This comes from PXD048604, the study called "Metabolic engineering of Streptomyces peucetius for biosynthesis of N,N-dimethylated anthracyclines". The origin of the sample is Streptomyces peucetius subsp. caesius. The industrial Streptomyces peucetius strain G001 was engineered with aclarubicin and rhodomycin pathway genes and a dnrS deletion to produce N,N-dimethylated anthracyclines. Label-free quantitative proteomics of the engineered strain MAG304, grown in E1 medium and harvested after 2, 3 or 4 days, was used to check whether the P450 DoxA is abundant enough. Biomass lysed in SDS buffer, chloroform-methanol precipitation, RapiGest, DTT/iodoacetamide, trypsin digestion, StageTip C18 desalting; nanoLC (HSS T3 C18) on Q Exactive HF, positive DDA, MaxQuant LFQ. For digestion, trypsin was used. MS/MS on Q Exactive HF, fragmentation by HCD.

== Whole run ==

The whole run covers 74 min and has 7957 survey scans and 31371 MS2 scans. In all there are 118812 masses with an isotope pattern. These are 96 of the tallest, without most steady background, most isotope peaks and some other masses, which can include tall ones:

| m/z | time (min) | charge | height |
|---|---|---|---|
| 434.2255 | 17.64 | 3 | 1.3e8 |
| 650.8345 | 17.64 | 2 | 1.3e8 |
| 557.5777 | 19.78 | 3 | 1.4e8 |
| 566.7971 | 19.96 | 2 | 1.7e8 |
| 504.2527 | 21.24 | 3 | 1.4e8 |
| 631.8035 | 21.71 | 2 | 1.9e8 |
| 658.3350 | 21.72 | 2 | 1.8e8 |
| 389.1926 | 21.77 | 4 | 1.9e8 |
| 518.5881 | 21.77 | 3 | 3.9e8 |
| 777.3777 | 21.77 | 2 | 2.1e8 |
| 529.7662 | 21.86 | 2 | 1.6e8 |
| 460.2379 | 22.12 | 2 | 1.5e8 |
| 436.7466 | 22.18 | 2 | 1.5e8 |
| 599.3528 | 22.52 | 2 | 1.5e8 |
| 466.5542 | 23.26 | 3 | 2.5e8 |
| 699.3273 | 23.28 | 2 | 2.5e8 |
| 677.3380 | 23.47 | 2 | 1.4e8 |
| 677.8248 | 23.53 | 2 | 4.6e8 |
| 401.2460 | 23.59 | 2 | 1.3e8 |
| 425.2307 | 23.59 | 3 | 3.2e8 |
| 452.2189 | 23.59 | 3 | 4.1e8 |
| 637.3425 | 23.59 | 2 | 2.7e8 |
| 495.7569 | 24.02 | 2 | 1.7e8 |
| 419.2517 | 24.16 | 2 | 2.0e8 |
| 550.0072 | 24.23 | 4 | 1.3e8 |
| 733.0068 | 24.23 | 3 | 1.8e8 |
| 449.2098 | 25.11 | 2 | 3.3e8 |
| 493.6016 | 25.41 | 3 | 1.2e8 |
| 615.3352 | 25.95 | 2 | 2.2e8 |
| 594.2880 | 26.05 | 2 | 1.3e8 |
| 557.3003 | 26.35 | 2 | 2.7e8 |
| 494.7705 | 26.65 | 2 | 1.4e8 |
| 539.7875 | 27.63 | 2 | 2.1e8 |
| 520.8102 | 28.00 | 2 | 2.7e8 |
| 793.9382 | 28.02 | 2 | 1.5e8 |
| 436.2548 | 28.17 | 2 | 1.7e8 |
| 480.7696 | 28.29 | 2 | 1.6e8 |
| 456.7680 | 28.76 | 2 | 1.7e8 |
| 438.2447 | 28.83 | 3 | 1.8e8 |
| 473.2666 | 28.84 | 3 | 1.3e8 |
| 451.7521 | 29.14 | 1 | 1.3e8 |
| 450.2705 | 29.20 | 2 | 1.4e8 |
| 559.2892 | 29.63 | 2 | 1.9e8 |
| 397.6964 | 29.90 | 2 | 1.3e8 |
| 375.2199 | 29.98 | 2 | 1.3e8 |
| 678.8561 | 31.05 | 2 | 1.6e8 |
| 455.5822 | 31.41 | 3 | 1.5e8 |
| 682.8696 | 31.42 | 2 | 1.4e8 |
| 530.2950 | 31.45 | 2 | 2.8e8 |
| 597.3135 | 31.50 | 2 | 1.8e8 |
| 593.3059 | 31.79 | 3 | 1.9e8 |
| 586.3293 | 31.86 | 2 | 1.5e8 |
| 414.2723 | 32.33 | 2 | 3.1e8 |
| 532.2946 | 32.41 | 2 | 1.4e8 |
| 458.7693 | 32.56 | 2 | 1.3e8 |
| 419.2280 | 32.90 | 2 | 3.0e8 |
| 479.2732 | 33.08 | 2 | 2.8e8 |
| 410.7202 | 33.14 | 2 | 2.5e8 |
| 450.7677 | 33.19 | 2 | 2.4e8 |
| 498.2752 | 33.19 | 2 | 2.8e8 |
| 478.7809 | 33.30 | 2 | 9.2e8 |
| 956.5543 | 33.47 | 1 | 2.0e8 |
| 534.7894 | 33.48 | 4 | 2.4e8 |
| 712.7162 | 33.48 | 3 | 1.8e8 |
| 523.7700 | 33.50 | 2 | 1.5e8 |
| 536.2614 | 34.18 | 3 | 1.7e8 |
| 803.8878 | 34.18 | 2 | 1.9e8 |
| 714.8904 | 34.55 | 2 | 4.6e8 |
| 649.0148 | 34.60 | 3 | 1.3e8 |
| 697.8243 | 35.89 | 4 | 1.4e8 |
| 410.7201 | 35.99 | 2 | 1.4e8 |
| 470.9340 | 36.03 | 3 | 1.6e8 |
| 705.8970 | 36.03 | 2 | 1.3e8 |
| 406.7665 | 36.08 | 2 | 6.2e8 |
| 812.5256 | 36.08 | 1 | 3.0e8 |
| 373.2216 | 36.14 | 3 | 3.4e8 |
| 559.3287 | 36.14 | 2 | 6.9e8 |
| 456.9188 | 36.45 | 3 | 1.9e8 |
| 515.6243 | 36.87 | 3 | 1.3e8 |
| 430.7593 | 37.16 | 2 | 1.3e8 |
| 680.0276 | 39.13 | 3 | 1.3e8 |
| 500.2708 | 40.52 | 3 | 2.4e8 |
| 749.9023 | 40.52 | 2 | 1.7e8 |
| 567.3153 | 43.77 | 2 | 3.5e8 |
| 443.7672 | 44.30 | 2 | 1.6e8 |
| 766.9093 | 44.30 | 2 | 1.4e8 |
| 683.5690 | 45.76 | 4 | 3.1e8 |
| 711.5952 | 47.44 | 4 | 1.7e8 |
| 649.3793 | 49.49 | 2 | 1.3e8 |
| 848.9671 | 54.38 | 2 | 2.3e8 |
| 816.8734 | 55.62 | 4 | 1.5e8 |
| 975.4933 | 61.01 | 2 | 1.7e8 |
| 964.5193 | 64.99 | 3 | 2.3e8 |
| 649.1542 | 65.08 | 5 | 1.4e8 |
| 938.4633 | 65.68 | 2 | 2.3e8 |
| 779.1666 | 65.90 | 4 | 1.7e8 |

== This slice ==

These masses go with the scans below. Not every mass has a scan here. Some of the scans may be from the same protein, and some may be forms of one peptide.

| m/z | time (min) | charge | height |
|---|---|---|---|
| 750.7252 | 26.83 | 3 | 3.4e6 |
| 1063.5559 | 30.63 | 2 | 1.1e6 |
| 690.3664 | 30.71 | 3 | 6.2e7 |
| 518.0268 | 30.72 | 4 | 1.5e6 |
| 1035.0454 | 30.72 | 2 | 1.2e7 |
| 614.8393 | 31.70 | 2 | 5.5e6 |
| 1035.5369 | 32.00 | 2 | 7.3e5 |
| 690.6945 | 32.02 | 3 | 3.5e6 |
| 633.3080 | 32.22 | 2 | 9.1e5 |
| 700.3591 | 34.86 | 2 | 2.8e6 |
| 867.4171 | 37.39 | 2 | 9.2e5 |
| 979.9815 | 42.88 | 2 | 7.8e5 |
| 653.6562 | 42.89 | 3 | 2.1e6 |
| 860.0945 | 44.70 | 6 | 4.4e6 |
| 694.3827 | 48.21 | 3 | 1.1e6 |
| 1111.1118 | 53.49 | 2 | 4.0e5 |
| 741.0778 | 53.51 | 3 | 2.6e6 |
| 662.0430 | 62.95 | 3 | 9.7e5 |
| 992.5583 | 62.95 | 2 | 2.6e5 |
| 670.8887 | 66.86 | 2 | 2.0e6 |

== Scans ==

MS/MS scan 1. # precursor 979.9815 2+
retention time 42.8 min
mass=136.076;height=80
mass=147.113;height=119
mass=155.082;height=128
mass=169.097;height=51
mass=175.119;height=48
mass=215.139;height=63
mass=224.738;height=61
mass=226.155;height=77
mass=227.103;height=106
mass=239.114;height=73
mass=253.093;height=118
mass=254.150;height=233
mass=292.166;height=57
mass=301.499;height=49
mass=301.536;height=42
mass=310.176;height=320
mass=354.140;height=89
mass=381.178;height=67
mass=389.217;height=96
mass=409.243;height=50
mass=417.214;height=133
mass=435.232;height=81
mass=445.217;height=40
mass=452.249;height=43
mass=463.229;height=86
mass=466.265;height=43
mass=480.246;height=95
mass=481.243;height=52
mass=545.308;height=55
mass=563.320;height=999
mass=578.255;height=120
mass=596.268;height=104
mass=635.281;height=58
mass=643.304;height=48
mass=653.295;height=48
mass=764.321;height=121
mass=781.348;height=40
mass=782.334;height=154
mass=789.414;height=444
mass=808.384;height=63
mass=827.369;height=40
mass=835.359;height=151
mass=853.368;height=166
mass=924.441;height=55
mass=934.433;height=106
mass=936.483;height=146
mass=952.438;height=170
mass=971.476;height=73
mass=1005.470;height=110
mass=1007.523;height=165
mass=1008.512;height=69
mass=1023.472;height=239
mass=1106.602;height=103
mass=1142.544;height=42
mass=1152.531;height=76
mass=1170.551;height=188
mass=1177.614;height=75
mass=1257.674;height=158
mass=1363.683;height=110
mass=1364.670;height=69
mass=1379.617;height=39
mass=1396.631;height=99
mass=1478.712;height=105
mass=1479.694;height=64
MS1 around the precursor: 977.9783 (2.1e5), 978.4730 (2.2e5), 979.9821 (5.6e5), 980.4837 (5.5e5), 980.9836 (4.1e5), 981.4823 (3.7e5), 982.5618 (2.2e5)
Interpreted peaks: 147.113 y1, 310.176 y2, 409.243 y3, 466.265 y4, 563.320 y5, 789.414 y7, 936.483 y8, 1007.523 y9, 1106.602 y10, 1177.614 y11, 1363.683 y13, 1478.712 y14, 808.384 y15++, 481.243 b4, 596.268 b5, 653.295 b6, 782.334 b7, 853.368 b8, 952.438 b9, 1023.472 b10, 1170.551 b11, 1396.631 b13, 292.166 y2-H2O, 463.229 b4-H2O, 578.255 b5-H2O, 635.281 b6-H2O, 764.321 b7-H2O, 835.359 b8-H2O, 934.433 b9-H2O, 1005.470 b10-H2O, 1152.531 b11-H2O, 215.139 a2, 924.441 a9, 1142.544 a11, 971.476 prec-NH3++, 155.082 int. PG, 227.103 int. PE, 239.114 int. TH, 253.093 int. HD, 254.150 int. PGV, 354.140 int. THD, 381.178 int. PEPG, 389.217 int. AVAF, 417.214 int. PGVY, 480.246 int. PEPGV, 136.076 Imm-Y
Proposed peptide: ELTHDGEAVAFPEPGVYK (prob. 99%)

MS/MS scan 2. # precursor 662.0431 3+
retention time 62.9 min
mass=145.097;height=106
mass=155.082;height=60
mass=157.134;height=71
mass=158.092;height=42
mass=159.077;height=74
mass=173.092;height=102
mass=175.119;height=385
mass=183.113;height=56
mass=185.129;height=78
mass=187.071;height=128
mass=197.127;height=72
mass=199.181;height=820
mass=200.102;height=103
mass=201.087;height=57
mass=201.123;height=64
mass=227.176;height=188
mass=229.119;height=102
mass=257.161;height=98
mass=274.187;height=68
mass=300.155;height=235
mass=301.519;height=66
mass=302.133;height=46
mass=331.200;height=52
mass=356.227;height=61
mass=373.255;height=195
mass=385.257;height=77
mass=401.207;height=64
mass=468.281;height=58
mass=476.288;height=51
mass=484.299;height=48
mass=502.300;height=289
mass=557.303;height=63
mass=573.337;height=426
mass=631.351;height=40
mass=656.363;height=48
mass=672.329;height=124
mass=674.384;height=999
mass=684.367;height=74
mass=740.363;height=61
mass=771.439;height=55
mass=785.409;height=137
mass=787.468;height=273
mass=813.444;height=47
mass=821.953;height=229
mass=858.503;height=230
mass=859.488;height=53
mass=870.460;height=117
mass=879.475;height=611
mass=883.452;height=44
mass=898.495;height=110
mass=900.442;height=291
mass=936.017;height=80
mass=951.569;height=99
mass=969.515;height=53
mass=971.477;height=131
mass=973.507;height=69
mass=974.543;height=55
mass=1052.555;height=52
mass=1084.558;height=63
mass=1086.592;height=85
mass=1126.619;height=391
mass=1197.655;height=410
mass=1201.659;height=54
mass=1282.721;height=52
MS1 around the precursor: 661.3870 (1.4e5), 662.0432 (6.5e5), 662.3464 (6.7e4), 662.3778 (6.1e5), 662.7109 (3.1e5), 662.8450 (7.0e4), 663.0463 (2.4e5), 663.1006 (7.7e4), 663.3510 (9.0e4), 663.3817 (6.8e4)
Interpreted peaks: 175.119 y1, 274.187 y2, 373.255 y3, 502.300 y4, 573.337 y5, 674.384 y6, 787.468 y7, 858.503 y8, 1201.659 y11, 771.439 y14++, 821.953 y15++, 879.475 y16++, 936.017 y17++, 227.176 b2, 898.495 b8, 1126.619 b10, 1197.655 b11, 158.092 y1-NH3, 257.161 y2-NH3, 356.227 y3-NH3, 813.444 y15-NH3++, 870.460 y16-H2O++, 199.181 a2, 656.363 prec-NH3+++, 145.097 int. TA-CO, 155.082 int. TA-H2O, 157.134 int. AI-CO, 159.077 int. DA-CO, 173.092 int. TA, 185.129 int. AI, 187.071 int. DA, 201.087 int. AE, 201.123 int. ID-CO, 229.119 int. ID, 300.155 int. LDA, 302.133 int. TAE, 401.207 int. IDTA
Proposed peptide: LIDTARLDLDAITAEVVR (prob. 99%)

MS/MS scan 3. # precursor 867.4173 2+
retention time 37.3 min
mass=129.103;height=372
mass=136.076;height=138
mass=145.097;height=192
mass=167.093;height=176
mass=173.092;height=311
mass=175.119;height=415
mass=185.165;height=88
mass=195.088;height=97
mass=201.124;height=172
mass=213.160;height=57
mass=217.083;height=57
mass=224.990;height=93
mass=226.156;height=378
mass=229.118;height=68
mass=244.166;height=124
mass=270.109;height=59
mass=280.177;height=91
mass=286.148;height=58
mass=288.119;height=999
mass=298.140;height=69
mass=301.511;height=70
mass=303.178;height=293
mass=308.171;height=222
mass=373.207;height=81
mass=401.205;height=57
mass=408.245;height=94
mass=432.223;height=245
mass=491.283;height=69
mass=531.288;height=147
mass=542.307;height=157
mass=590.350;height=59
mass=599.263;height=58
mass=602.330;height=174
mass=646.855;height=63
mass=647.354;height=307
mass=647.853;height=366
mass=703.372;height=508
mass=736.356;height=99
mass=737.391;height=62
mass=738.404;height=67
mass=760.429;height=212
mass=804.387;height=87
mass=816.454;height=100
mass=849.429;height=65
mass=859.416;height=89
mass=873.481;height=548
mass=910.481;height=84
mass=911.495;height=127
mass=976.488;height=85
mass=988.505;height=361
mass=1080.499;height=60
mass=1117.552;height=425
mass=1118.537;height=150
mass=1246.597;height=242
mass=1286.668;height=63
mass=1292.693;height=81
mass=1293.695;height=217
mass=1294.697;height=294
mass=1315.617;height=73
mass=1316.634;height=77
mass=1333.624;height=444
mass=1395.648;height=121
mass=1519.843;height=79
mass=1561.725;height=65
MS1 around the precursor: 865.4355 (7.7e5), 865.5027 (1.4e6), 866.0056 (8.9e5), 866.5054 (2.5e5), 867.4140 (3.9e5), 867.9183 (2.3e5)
Interpreted peaks: 175.119 y1, 303.178 y2, 432.223 y3, 531.288 y4, 602.330 y5, 703.372 y6, 816.454 y7, 873.481 y8, 988.505 y9, 1117.552 y10, 1246.597 y11, 1333.624 y12, 1561.725 y14, 173.092 b2, 288.119 b3, 401.205 b4, 286.148 y2-NH3, 1315.617 y12-H2O, 270.109 b3-H2O, 599.263 b6-H2O, 145.097 a2, 373.207 a4, 201.124 int. LS, 217.083 int. SE, 229.118 int. DL
Proposed peptide: TADLSEEDGITAVEQR (prob. 99%)

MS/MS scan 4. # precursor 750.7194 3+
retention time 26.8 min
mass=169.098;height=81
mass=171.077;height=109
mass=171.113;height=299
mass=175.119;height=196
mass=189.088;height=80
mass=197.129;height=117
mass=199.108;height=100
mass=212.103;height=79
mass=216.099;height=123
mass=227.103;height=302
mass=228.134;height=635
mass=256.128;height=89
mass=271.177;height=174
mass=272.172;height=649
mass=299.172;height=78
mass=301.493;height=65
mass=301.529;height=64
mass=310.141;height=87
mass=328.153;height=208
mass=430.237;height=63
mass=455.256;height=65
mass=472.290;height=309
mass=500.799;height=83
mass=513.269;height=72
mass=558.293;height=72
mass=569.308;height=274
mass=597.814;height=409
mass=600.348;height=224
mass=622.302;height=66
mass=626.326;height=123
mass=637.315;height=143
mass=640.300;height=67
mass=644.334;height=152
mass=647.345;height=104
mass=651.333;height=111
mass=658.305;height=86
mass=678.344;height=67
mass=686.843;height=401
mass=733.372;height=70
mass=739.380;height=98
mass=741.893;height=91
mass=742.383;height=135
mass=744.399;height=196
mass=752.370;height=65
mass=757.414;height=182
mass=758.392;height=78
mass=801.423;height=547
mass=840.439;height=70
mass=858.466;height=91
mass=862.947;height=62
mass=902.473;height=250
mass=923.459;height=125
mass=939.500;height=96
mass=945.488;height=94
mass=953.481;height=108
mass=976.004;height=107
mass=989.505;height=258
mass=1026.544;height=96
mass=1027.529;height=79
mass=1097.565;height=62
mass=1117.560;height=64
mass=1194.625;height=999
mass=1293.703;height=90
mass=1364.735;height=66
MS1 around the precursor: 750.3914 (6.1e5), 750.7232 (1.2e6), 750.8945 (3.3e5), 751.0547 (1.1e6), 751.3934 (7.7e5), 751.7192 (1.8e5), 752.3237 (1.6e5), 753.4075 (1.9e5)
Interpreted peaks: 175.119 y1, 472.290 y4, 600.348 y6, 744.399 y8, 801.423 y9, 902.473 y10, 989.505 y11, 1117.560 y12, 644.334 b7, 757.414 b8, 858.466 b9, 945.488 b10, 455.256 y4-NH3, 228.134 y4-NH3++, 199.108 b2-NH3, 626.326 b7-H2O, 558.293 b12-H2O++, 216.099 int. TGG
Proposed peptide: KSQGGSVLTSTSQSTGGSGAPTVR (prob. 99%)

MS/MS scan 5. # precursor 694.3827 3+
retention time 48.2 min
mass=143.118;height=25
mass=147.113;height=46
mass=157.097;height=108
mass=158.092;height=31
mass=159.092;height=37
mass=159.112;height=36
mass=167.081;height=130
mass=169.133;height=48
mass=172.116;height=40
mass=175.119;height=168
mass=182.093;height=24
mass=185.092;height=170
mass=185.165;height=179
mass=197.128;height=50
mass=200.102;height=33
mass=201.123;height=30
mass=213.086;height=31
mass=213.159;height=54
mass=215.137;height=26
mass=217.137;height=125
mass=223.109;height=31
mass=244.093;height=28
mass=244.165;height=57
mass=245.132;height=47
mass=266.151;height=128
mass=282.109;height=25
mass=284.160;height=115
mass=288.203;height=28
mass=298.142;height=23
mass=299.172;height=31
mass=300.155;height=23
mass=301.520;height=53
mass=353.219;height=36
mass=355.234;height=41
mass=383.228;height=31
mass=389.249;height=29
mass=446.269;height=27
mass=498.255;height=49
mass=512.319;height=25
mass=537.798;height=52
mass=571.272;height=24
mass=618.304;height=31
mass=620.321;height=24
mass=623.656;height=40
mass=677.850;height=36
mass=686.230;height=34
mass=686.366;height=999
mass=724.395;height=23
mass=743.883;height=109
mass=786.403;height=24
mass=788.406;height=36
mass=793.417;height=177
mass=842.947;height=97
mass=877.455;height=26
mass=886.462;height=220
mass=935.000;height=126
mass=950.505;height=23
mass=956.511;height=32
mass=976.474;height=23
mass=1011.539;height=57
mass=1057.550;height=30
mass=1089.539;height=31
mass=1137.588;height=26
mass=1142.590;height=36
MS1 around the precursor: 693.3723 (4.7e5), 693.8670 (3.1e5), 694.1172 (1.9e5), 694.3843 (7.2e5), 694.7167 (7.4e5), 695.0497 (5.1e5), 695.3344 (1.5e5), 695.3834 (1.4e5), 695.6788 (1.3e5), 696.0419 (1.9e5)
Interpreted peaks: 175.119 y1, 288.203 y2, 389.249 y3, 537.798 y9++, 686.366 y12++, 743.883 y13++, 793.417 y14++, 842.947 y15++, 886.462 y16++, 935.000 y17++, 213.159 b2, 158.092 y1-NH3, 786.403 y6-NH3, 956.511 y8-NH3, 677.850 y12-NH3++, 877.455 y16-H2O++, 185.165 a2, 157.097 int. PS-CO, 167.081 int. PS-H2O, 185.092 int. PS, 197.128 int. TI-H2O, 213.086 int. DP, 215.137 int. TI, 266.151 int. PSV-H2O, 284.160 int. PSV, 298.142 int. PAE, 300.155 int. AVE, 383.228 int. PSVV, 498.255 int. PSVVD
Proposed peptide: VLPSVVDPAETAVERETIR (prob. 99%)

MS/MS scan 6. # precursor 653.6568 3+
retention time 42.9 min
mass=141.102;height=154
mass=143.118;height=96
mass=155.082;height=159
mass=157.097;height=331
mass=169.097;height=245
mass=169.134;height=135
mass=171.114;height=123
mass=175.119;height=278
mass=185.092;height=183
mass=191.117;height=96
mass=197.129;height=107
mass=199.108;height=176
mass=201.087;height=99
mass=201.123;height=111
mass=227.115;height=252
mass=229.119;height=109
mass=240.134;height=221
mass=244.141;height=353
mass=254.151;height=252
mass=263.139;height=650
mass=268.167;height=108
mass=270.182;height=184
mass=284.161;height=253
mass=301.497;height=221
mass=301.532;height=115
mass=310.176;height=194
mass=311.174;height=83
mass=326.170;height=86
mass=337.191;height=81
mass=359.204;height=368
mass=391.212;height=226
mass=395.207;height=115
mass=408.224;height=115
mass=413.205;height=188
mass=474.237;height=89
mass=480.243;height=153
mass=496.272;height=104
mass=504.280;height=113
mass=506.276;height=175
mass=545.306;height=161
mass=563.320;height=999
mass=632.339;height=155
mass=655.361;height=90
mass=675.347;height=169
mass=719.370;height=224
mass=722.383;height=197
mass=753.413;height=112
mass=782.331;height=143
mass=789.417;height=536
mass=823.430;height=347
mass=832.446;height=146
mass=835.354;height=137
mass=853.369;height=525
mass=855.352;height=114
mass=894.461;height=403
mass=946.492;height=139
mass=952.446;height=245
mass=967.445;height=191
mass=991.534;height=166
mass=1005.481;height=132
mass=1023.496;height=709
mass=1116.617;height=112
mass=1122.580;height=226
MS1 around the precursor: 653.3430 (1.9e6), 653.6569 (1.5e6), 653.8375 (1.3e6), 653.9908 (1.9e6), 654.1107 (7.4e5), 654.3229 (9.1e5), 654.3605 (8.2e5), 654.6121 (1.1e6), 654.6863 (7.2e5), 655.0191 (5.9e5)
Same neutral mass as scan 1, in a different charge state and at about the same time. Shared peaks include that scan's b7, b8, b9, y2, y5 and y7.
Interpreted peaks: 310.176 y2, 563.320 y5, 789.417 y7, 395.207 y7++, 782.331 b7, 853.369 b8, 952.446 b9, 326.170 b3-H2O, 835.354 b8-H2O, 254.151 int. PGV, 480.243 int. PEPGV
Proposed peptide: ELTHDGEAVAFPEPGVYK (prob. 90%)

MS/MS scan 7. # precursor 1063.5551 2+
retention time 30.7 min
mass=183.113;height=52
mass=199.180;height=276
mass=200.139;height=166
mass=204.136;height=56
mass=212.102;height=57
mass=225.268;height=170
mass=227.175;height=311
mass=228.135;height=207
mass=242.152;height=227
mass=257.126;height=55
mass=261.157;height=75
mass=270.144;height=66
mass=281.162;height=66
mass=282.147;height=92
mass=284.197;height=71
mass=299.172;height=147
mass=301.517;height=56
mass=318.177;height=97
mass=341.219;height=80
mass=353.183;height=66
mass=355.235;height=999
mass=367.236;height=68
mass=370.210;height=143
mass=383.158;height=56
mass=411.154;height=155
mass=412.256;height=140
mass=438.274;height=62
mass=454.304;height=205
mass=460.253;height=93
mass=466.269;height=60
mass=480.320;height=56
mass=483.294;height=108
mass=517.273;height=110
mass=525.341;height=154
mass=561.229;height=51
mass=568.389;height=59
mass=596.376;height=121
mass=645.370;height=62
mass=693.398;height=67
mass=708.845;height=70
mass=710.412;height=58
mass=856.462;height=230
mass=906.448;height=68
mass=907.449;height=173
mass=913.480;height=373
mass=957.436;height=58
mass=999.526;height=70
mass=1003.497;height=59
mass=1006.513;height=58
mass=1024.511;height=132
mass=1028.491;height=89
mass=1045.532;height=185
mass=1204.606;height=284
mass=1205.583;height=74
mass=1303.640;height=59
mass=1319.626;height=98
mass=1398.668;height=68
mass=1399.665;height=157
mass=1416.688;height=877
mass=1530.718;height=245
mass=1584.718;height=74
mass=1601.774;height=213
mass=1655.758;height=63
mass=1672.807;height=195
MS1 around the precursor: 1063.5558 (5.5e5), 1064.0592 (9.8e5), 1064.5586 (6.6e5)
Interpreted peaks: 261.157 y2, 460.253 y4, 645.370 y5, 856.462 y7, 913.480 y8, 1204.606 y10, 1319.626 y11, 1416.688 y12, 708.845 y12++, 1530.718 y13, 1601.774 y14, 1672.807 y15, 227.175 b2, 355.235 b3, 454.304 b4, 525.341 b5, 596.376 b6, 710.412 b7, 1024.511 y9-NH3, 1398.668 y12-H2O, 1399.665 y12-NH3, 1584.718 y14-NH3, 1655.758 y15-NH3, 693.398 b7-NH3, 199.180 a2, 200.139 int. QV-CO, 212.102 int. NP, 228.135 int. QV, 242.152 int. IQ, 257.126 int. AAN, 299.172 int. QVA, 341.219 int. IQV, 370.210 int. QVAA, 412.256 int. IQVA, 561.229 int. PDYQG
Proposed peptide: LIQVAANPDYQGPNK[Carbamidomethyl]AQNK (prob. 35%); alternatively LIQVAANPDYQGPNKAQNK[Carbamidomethyl] (prob. 35%); alternatively other (prob. 30%)
The peaks do not settle the modification site.

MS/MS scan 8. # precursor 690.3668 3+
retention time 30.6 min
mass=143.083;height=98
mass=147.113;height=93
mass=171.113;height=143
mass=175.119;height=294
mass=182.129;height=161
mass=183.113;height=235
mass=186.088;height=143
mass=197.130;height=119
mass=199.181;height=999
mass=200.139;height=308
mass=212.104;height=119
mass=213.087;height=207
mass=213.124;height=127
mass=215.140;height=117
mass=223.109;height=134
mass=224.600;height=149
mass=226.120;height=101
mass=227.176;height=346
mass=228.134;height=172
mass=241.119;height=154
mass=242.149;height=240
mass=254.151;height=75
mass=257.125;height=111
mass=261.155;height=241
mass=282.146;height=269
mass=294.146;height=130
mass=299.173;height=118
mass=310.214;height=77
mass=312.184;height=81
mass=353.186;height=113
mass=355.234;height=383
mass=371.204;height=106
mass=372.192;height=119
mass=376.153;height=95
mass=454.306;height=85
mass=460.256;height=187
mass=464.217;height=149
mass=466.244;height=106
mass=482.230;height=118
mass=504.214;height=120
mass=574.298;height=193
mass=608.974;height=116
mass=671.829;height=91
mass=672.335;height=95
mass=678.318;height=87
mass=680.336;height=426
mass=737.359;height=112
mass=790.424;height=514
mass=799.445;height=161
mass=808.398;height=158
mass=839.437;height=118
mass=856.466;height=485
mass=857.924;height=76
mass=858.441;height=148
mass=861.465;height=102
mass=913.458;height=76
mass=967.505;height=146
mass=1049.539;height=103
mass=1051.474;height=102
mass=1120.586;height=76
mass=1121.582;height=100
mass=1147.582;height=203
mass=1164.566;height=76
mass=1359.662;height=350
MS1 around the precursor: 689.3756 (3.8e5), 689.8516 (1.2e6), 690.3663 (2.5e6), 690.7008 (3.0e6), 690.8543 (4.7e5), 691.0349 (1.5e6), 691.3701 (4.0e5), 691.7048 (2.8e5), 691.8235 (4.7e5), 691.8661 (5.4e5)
Interpreted peaks: 147.113 y1, 261.155 y2, 460.256 y4, 799.445 y7, 856.466 y8, 1147.582 y10, 574.298 y10++, 1359.662 y12, 680.336 y12++, 737.359 y13++, 808.398 y15++, 857.924 y16++, 227.176 b2, 355.234 b3, 454.306 b4, 371.204 y3-H2O, 372.192 y3-NH3, 839.437 y8-NH3, 967.505 y9-NH3, 671.829 y12-NH3++, 913.458 y17-NH3++, 199.181 a2, 143.083 int. AA, 171.113 int. VA, 186.088 int. AN, 200.139 int. KA, 212.104 int. NP, 213.087 int. PD, 228.134 int. QV, 242.149 int. IQ, 257.125 int. AAN, 299.173 int. QVA, 376.153 int. PDY, 504.214 int. PDYQ, 672.335 y12-NH3++ isotope
Proposed peptide: LIQVAANPDYQGPNKAQNK (prob. 99%)

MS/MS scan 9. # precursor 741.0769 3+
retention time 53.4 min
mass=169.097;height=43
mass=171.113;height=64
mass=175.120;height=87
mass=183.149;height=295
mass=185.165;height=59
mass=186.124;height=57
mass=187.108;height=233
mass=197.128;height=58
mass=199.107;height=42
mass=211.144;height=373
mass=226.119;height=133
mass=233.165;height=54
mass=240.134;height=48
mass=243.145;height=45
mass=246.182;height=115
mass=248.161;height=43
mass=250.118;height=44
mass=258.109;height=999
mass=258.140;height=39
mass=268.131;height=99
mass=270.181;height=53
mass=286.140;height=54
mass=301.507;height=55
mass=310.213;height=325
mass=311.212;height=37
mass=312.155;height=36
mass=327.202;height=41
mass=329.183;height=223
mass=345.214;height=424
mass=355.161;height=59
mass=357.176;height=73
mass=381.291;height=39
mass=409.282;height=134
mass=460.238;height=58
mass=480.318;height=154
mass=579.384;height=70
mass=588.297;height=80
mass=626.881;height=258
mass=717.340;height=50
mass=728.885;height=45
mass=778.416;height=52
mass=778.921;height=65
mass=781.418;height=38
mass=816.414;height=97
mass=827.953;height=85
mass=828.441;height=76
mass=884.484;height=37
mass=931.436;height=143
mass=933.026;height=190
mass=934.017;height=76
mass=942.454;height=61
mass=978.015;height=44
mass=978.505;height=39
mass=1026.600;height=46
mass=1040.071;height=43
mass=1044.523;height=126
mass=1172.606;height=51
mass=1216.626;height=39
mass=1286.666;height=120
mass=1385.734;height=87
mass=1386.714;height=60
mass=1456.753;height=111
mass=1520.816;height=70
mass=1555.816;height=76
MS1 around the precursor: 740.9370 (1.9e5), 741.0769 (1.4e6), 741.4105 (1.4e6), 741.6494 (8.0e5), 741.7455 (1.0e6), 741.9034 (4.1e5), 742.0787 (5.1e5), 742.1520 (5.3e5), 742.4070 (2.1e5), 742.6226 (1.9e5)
Interpreted peaks: 248.161 y2, 345.214 y3, 460.238 y4, 588.297 y6, 717.340 y7, 816.414 y8, 931.436 y9, 1044.523 y10, 1172.606 y11, 1286.666 y12, 1385.734 y13, 1456.753 y14, 728.885 y14++, 1555.816 y15, 778.416 y15++, 827.953 y16++, 884.484 y17++, 933.026 y18++, 1040.071 y20++, 258.109 b3, 357.176 b4, 327.202 y3-H2O, 286.140 y6-NH3++, 329.183 a4, 171.113 int. VA, 183.149 int. PI-CO, 197.128 int. VP, 199.107 int. PT, 211.144 int. PI, 243.145 int. NK, 270.181 int. VVA, 310.213 int. VPI, 312.155 int. DVP, 409.282 int. VPIV, 480.318 int. PIVVA, 579.384 int. PIVVAV, 778.921 y15++ isotope
Proposed peptide: AADVPIVVAVNKIDVEGADPTK (prob. 99%)

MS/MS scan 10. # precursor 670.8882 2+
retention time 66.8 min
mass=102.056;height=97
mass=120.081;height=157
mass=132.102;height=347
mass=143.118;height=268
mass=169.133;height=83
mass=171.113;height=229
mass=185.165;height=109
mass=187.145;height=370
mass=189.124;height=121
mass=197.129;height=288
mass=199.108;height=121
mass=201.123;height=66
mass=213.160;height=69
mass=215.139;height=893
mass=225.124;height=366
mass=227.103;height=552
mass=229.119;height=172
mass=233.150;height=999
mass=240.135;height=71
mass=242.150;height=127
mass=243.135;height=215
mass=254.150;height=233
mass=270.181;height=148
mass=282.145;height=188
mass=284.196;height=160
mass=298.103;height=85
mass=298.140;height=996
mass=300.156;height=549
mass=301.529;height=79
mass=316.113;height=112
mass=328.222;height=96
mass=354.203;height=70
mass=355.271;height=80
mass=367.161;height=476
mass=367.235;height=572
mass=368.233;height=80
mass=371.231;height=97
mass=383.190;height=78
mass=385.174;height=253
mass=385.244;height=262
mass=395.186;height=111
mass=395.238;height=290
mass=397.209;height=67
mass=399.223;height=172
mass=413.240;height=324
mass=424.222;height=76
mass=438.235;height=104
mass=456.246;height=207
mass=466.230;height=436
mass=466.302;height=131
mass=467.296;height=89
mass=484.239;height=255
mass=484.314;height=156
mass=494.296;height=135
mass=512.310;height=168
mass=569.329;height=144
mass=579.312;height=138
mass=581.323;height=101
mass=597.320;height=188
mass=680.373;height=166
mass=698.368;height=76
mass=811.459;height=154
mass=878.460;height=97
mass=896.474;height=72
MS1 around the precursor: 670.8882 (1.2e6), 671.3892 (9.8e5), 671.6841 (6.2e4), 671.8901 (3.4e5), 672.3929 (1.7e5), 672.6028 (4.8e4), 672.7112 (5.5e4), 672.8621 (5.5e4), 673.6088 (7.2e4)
Interpreted peaks: none made
Proposed peptide: unidentified

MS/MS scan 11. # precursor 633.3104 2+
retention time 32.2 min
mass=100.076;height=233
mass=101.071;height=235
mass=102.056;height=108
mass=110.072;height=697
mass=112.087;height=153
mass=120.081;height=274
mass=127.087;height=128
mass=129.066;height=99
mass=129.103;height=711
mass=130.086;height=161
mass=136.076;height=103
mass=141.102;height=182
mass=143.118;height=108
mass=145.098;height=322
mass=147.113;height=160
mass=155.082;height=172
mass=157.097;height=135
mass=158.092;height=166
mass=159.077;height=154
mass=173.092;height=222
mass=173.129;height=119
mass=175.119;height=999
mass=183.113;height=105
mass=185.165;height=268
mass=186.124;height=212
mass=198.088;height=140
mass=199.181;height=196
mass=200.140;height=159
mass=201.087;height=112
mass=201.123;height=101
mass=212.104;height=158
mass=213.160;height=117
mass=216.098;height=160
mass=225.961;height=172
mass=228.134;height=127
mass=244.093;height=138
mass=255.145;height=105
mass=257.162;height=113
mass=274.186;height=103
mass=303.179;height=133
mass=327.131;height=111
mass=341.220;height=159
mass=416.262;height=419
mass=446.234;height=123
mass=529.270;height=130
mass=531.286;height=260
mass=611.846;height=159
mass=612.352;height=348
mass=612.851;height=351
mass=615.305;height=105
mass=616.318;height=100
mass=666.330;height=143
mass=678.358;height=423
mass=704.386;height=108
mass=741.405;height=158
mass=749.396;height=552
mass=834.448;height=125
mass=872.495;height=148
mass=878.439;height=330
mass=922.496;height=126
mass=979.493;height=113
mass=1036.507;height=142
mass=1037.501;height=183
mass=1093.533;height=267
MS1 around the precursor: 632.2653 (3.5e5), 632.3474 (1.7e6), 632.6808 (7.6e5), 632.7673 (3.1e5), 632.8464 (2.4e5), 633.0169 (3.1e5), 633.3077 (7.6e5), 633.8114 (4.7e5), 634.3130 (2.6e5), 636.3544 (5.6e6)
Interpreted peaks: 175.119 y1, 274.186 y2, 416.262 y4, 531.286 y5, 678.358 y6, 749.396 y7, 878.439 y8, 979.493 y9, 1036.507 y10, 1093.533 y11, 173.092 b2, 158.092 y1-NH3, 257.162 y2-NH3, 155.082 b2-H2O, 212.104 b3-H2O, 145.098 a2, 198.088 int. TGG-H2O, 216.098 int. TGG, 102.056 Imm-E, 112.087 Imm-R-NH3, 120.081 Imm-F, 1037.501 y10 isotope
Proposed peptide: ATGGTEAFDAAVR (prob. 99%)
From: PE-PGRS family protein (OGH68_06305, A0ABY6I2X9)

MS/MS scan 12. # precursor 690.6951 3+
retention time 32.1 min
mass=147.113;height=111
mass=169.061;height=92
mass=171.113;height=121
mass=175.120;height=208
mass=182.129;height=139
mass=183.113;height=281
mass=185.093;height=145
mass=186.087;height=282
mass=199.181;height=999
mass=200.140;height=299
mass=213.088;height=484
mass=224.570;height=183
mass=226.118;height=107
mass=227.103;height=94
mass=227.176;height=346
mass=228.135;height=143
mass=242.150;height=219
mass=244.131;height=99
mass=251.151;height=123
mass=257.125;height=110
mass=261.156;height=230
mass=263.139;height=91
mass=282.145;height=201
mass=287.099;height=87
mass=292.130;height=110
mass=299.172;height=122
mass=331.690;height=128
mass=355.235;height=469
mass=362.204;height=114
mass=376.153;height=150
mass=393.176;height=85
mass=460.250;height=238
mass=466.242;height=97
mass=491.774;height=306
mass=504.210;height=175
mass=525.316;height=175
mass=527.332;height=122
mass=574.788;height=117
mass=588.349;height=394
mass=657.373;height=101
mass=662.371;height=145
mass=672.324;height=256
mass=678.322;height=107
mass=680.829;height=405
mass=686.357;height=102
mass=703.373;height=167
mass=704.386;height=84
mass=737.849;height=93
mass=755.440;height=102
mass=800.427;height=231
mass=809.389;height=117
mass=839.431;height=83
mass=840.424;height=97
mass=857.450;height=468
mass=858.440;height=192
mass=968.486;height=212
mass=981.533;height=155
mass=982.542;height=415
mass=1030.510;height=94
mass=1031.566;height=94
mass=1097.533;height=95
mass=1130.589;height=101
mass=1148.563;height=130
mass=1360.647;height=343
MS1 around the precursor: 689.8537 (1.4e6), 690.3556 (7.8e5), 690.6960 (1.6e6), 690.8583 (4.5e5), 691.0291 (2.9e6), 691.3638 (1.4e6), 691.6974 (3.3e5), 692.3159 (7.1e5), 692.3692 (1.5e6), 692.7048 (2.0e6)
Relative to scan 8, the neutral mass is about 0.98 Da heavier. Recurring here: that scan's b2, b3, y1, y2 and y4. Moved by the same mass, divided by the ion's charge: that scan's y7 to 800.427, y8 to 857.450, y10 to 1148.563, y10++ to 574.788, y12 to 1360.647.
Interpreted peaks: 147.113 y1, 261.156 y2, 460.250 y4, 588.349 y5, 703.373 y6, 800.427 y7, 857.450 y8, 1148.563 y10, 574.788 y10++, 1360.647 y12, 680.829 y12++, 737.849 y13++, 227.176 b2, 355.235 b3, 244.131 y2-NH3, 840.424 y8-NH3, 968.486 y9-NH3, 199.181 a2, 171.113 int. VA, 185.093 int. PD-CO, 186.087 int. AN, 200.140 int. KA, 213.088 int. PD, 228.135 int. QV, 242.150 int. IQ, 257.125 int. AAN, 292.130 int. YQ, 299.172 int. QVA, 376.153 int. PDY, 504.210 int. PDYQ
Proposed peptide: LIQVAANPDYQGPN[Deamidated]KAQNK (prob. 99%)

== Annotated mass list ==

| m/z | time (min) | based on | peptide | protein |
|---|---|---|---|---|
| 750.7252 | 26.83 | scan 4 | KSQGGSVLTSTSQSTGGSGAPTVR | - |
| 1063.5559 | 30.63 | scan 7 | LIQVAANPDYQGPNK[Carbamidomethyl]AQNK (only a guess) | - |
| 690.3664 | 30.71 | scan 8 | LIQVAANPDYQGPNKAQNK | - |
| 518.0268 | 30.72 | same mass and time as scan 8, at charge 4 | LIQVAANPDYQGPNKAQNK | - |
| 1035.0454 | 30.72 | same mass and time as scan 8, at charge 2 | LIQVAANPDYQGPNKAQNK | - |
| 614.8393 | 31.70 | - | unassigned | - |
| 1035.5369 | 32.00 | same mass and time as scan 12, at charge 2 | LIQVAANPDYQGPN[Deamidated]KAQNK | - |
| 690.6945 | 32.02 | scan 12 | LIQVAANPDYQGPN[Deamidated]KAQNK | - |
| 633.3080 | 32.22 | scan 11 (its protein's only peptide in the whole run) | ATGGTEAFDAAVR | PE-PGRS family protein (A0ABY6I2X9) (rests on one peptide) |
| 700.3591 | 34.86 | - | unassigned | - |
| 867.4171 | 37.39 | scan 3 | TADLSEEDGITAVEQR | - |
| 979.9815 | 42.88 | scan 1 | ELTHDGEAVAFPEPGVYK | - |
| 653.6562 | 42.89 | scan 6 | ELTHDGEAVAFPEPGVYK | - |
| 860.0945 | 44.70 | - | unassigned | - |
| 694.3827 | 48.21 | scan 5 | VLPSVVDPAETAVERETIR | - |
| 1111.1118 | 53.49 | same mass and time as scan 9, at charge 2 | AADVPIVVAVNKIDVEGADPTK | - |
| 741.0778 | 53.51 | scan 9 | AADVPIVVAVNKIDVEGADPTK | - |
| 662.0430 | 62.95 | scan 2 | LIDTARLDLDAITAEVVR | - |
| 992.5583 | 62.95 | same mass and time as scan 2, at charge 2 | LIDTARLDLDAITAEVVR | - |
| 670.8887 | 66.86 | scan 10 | unassigned | - |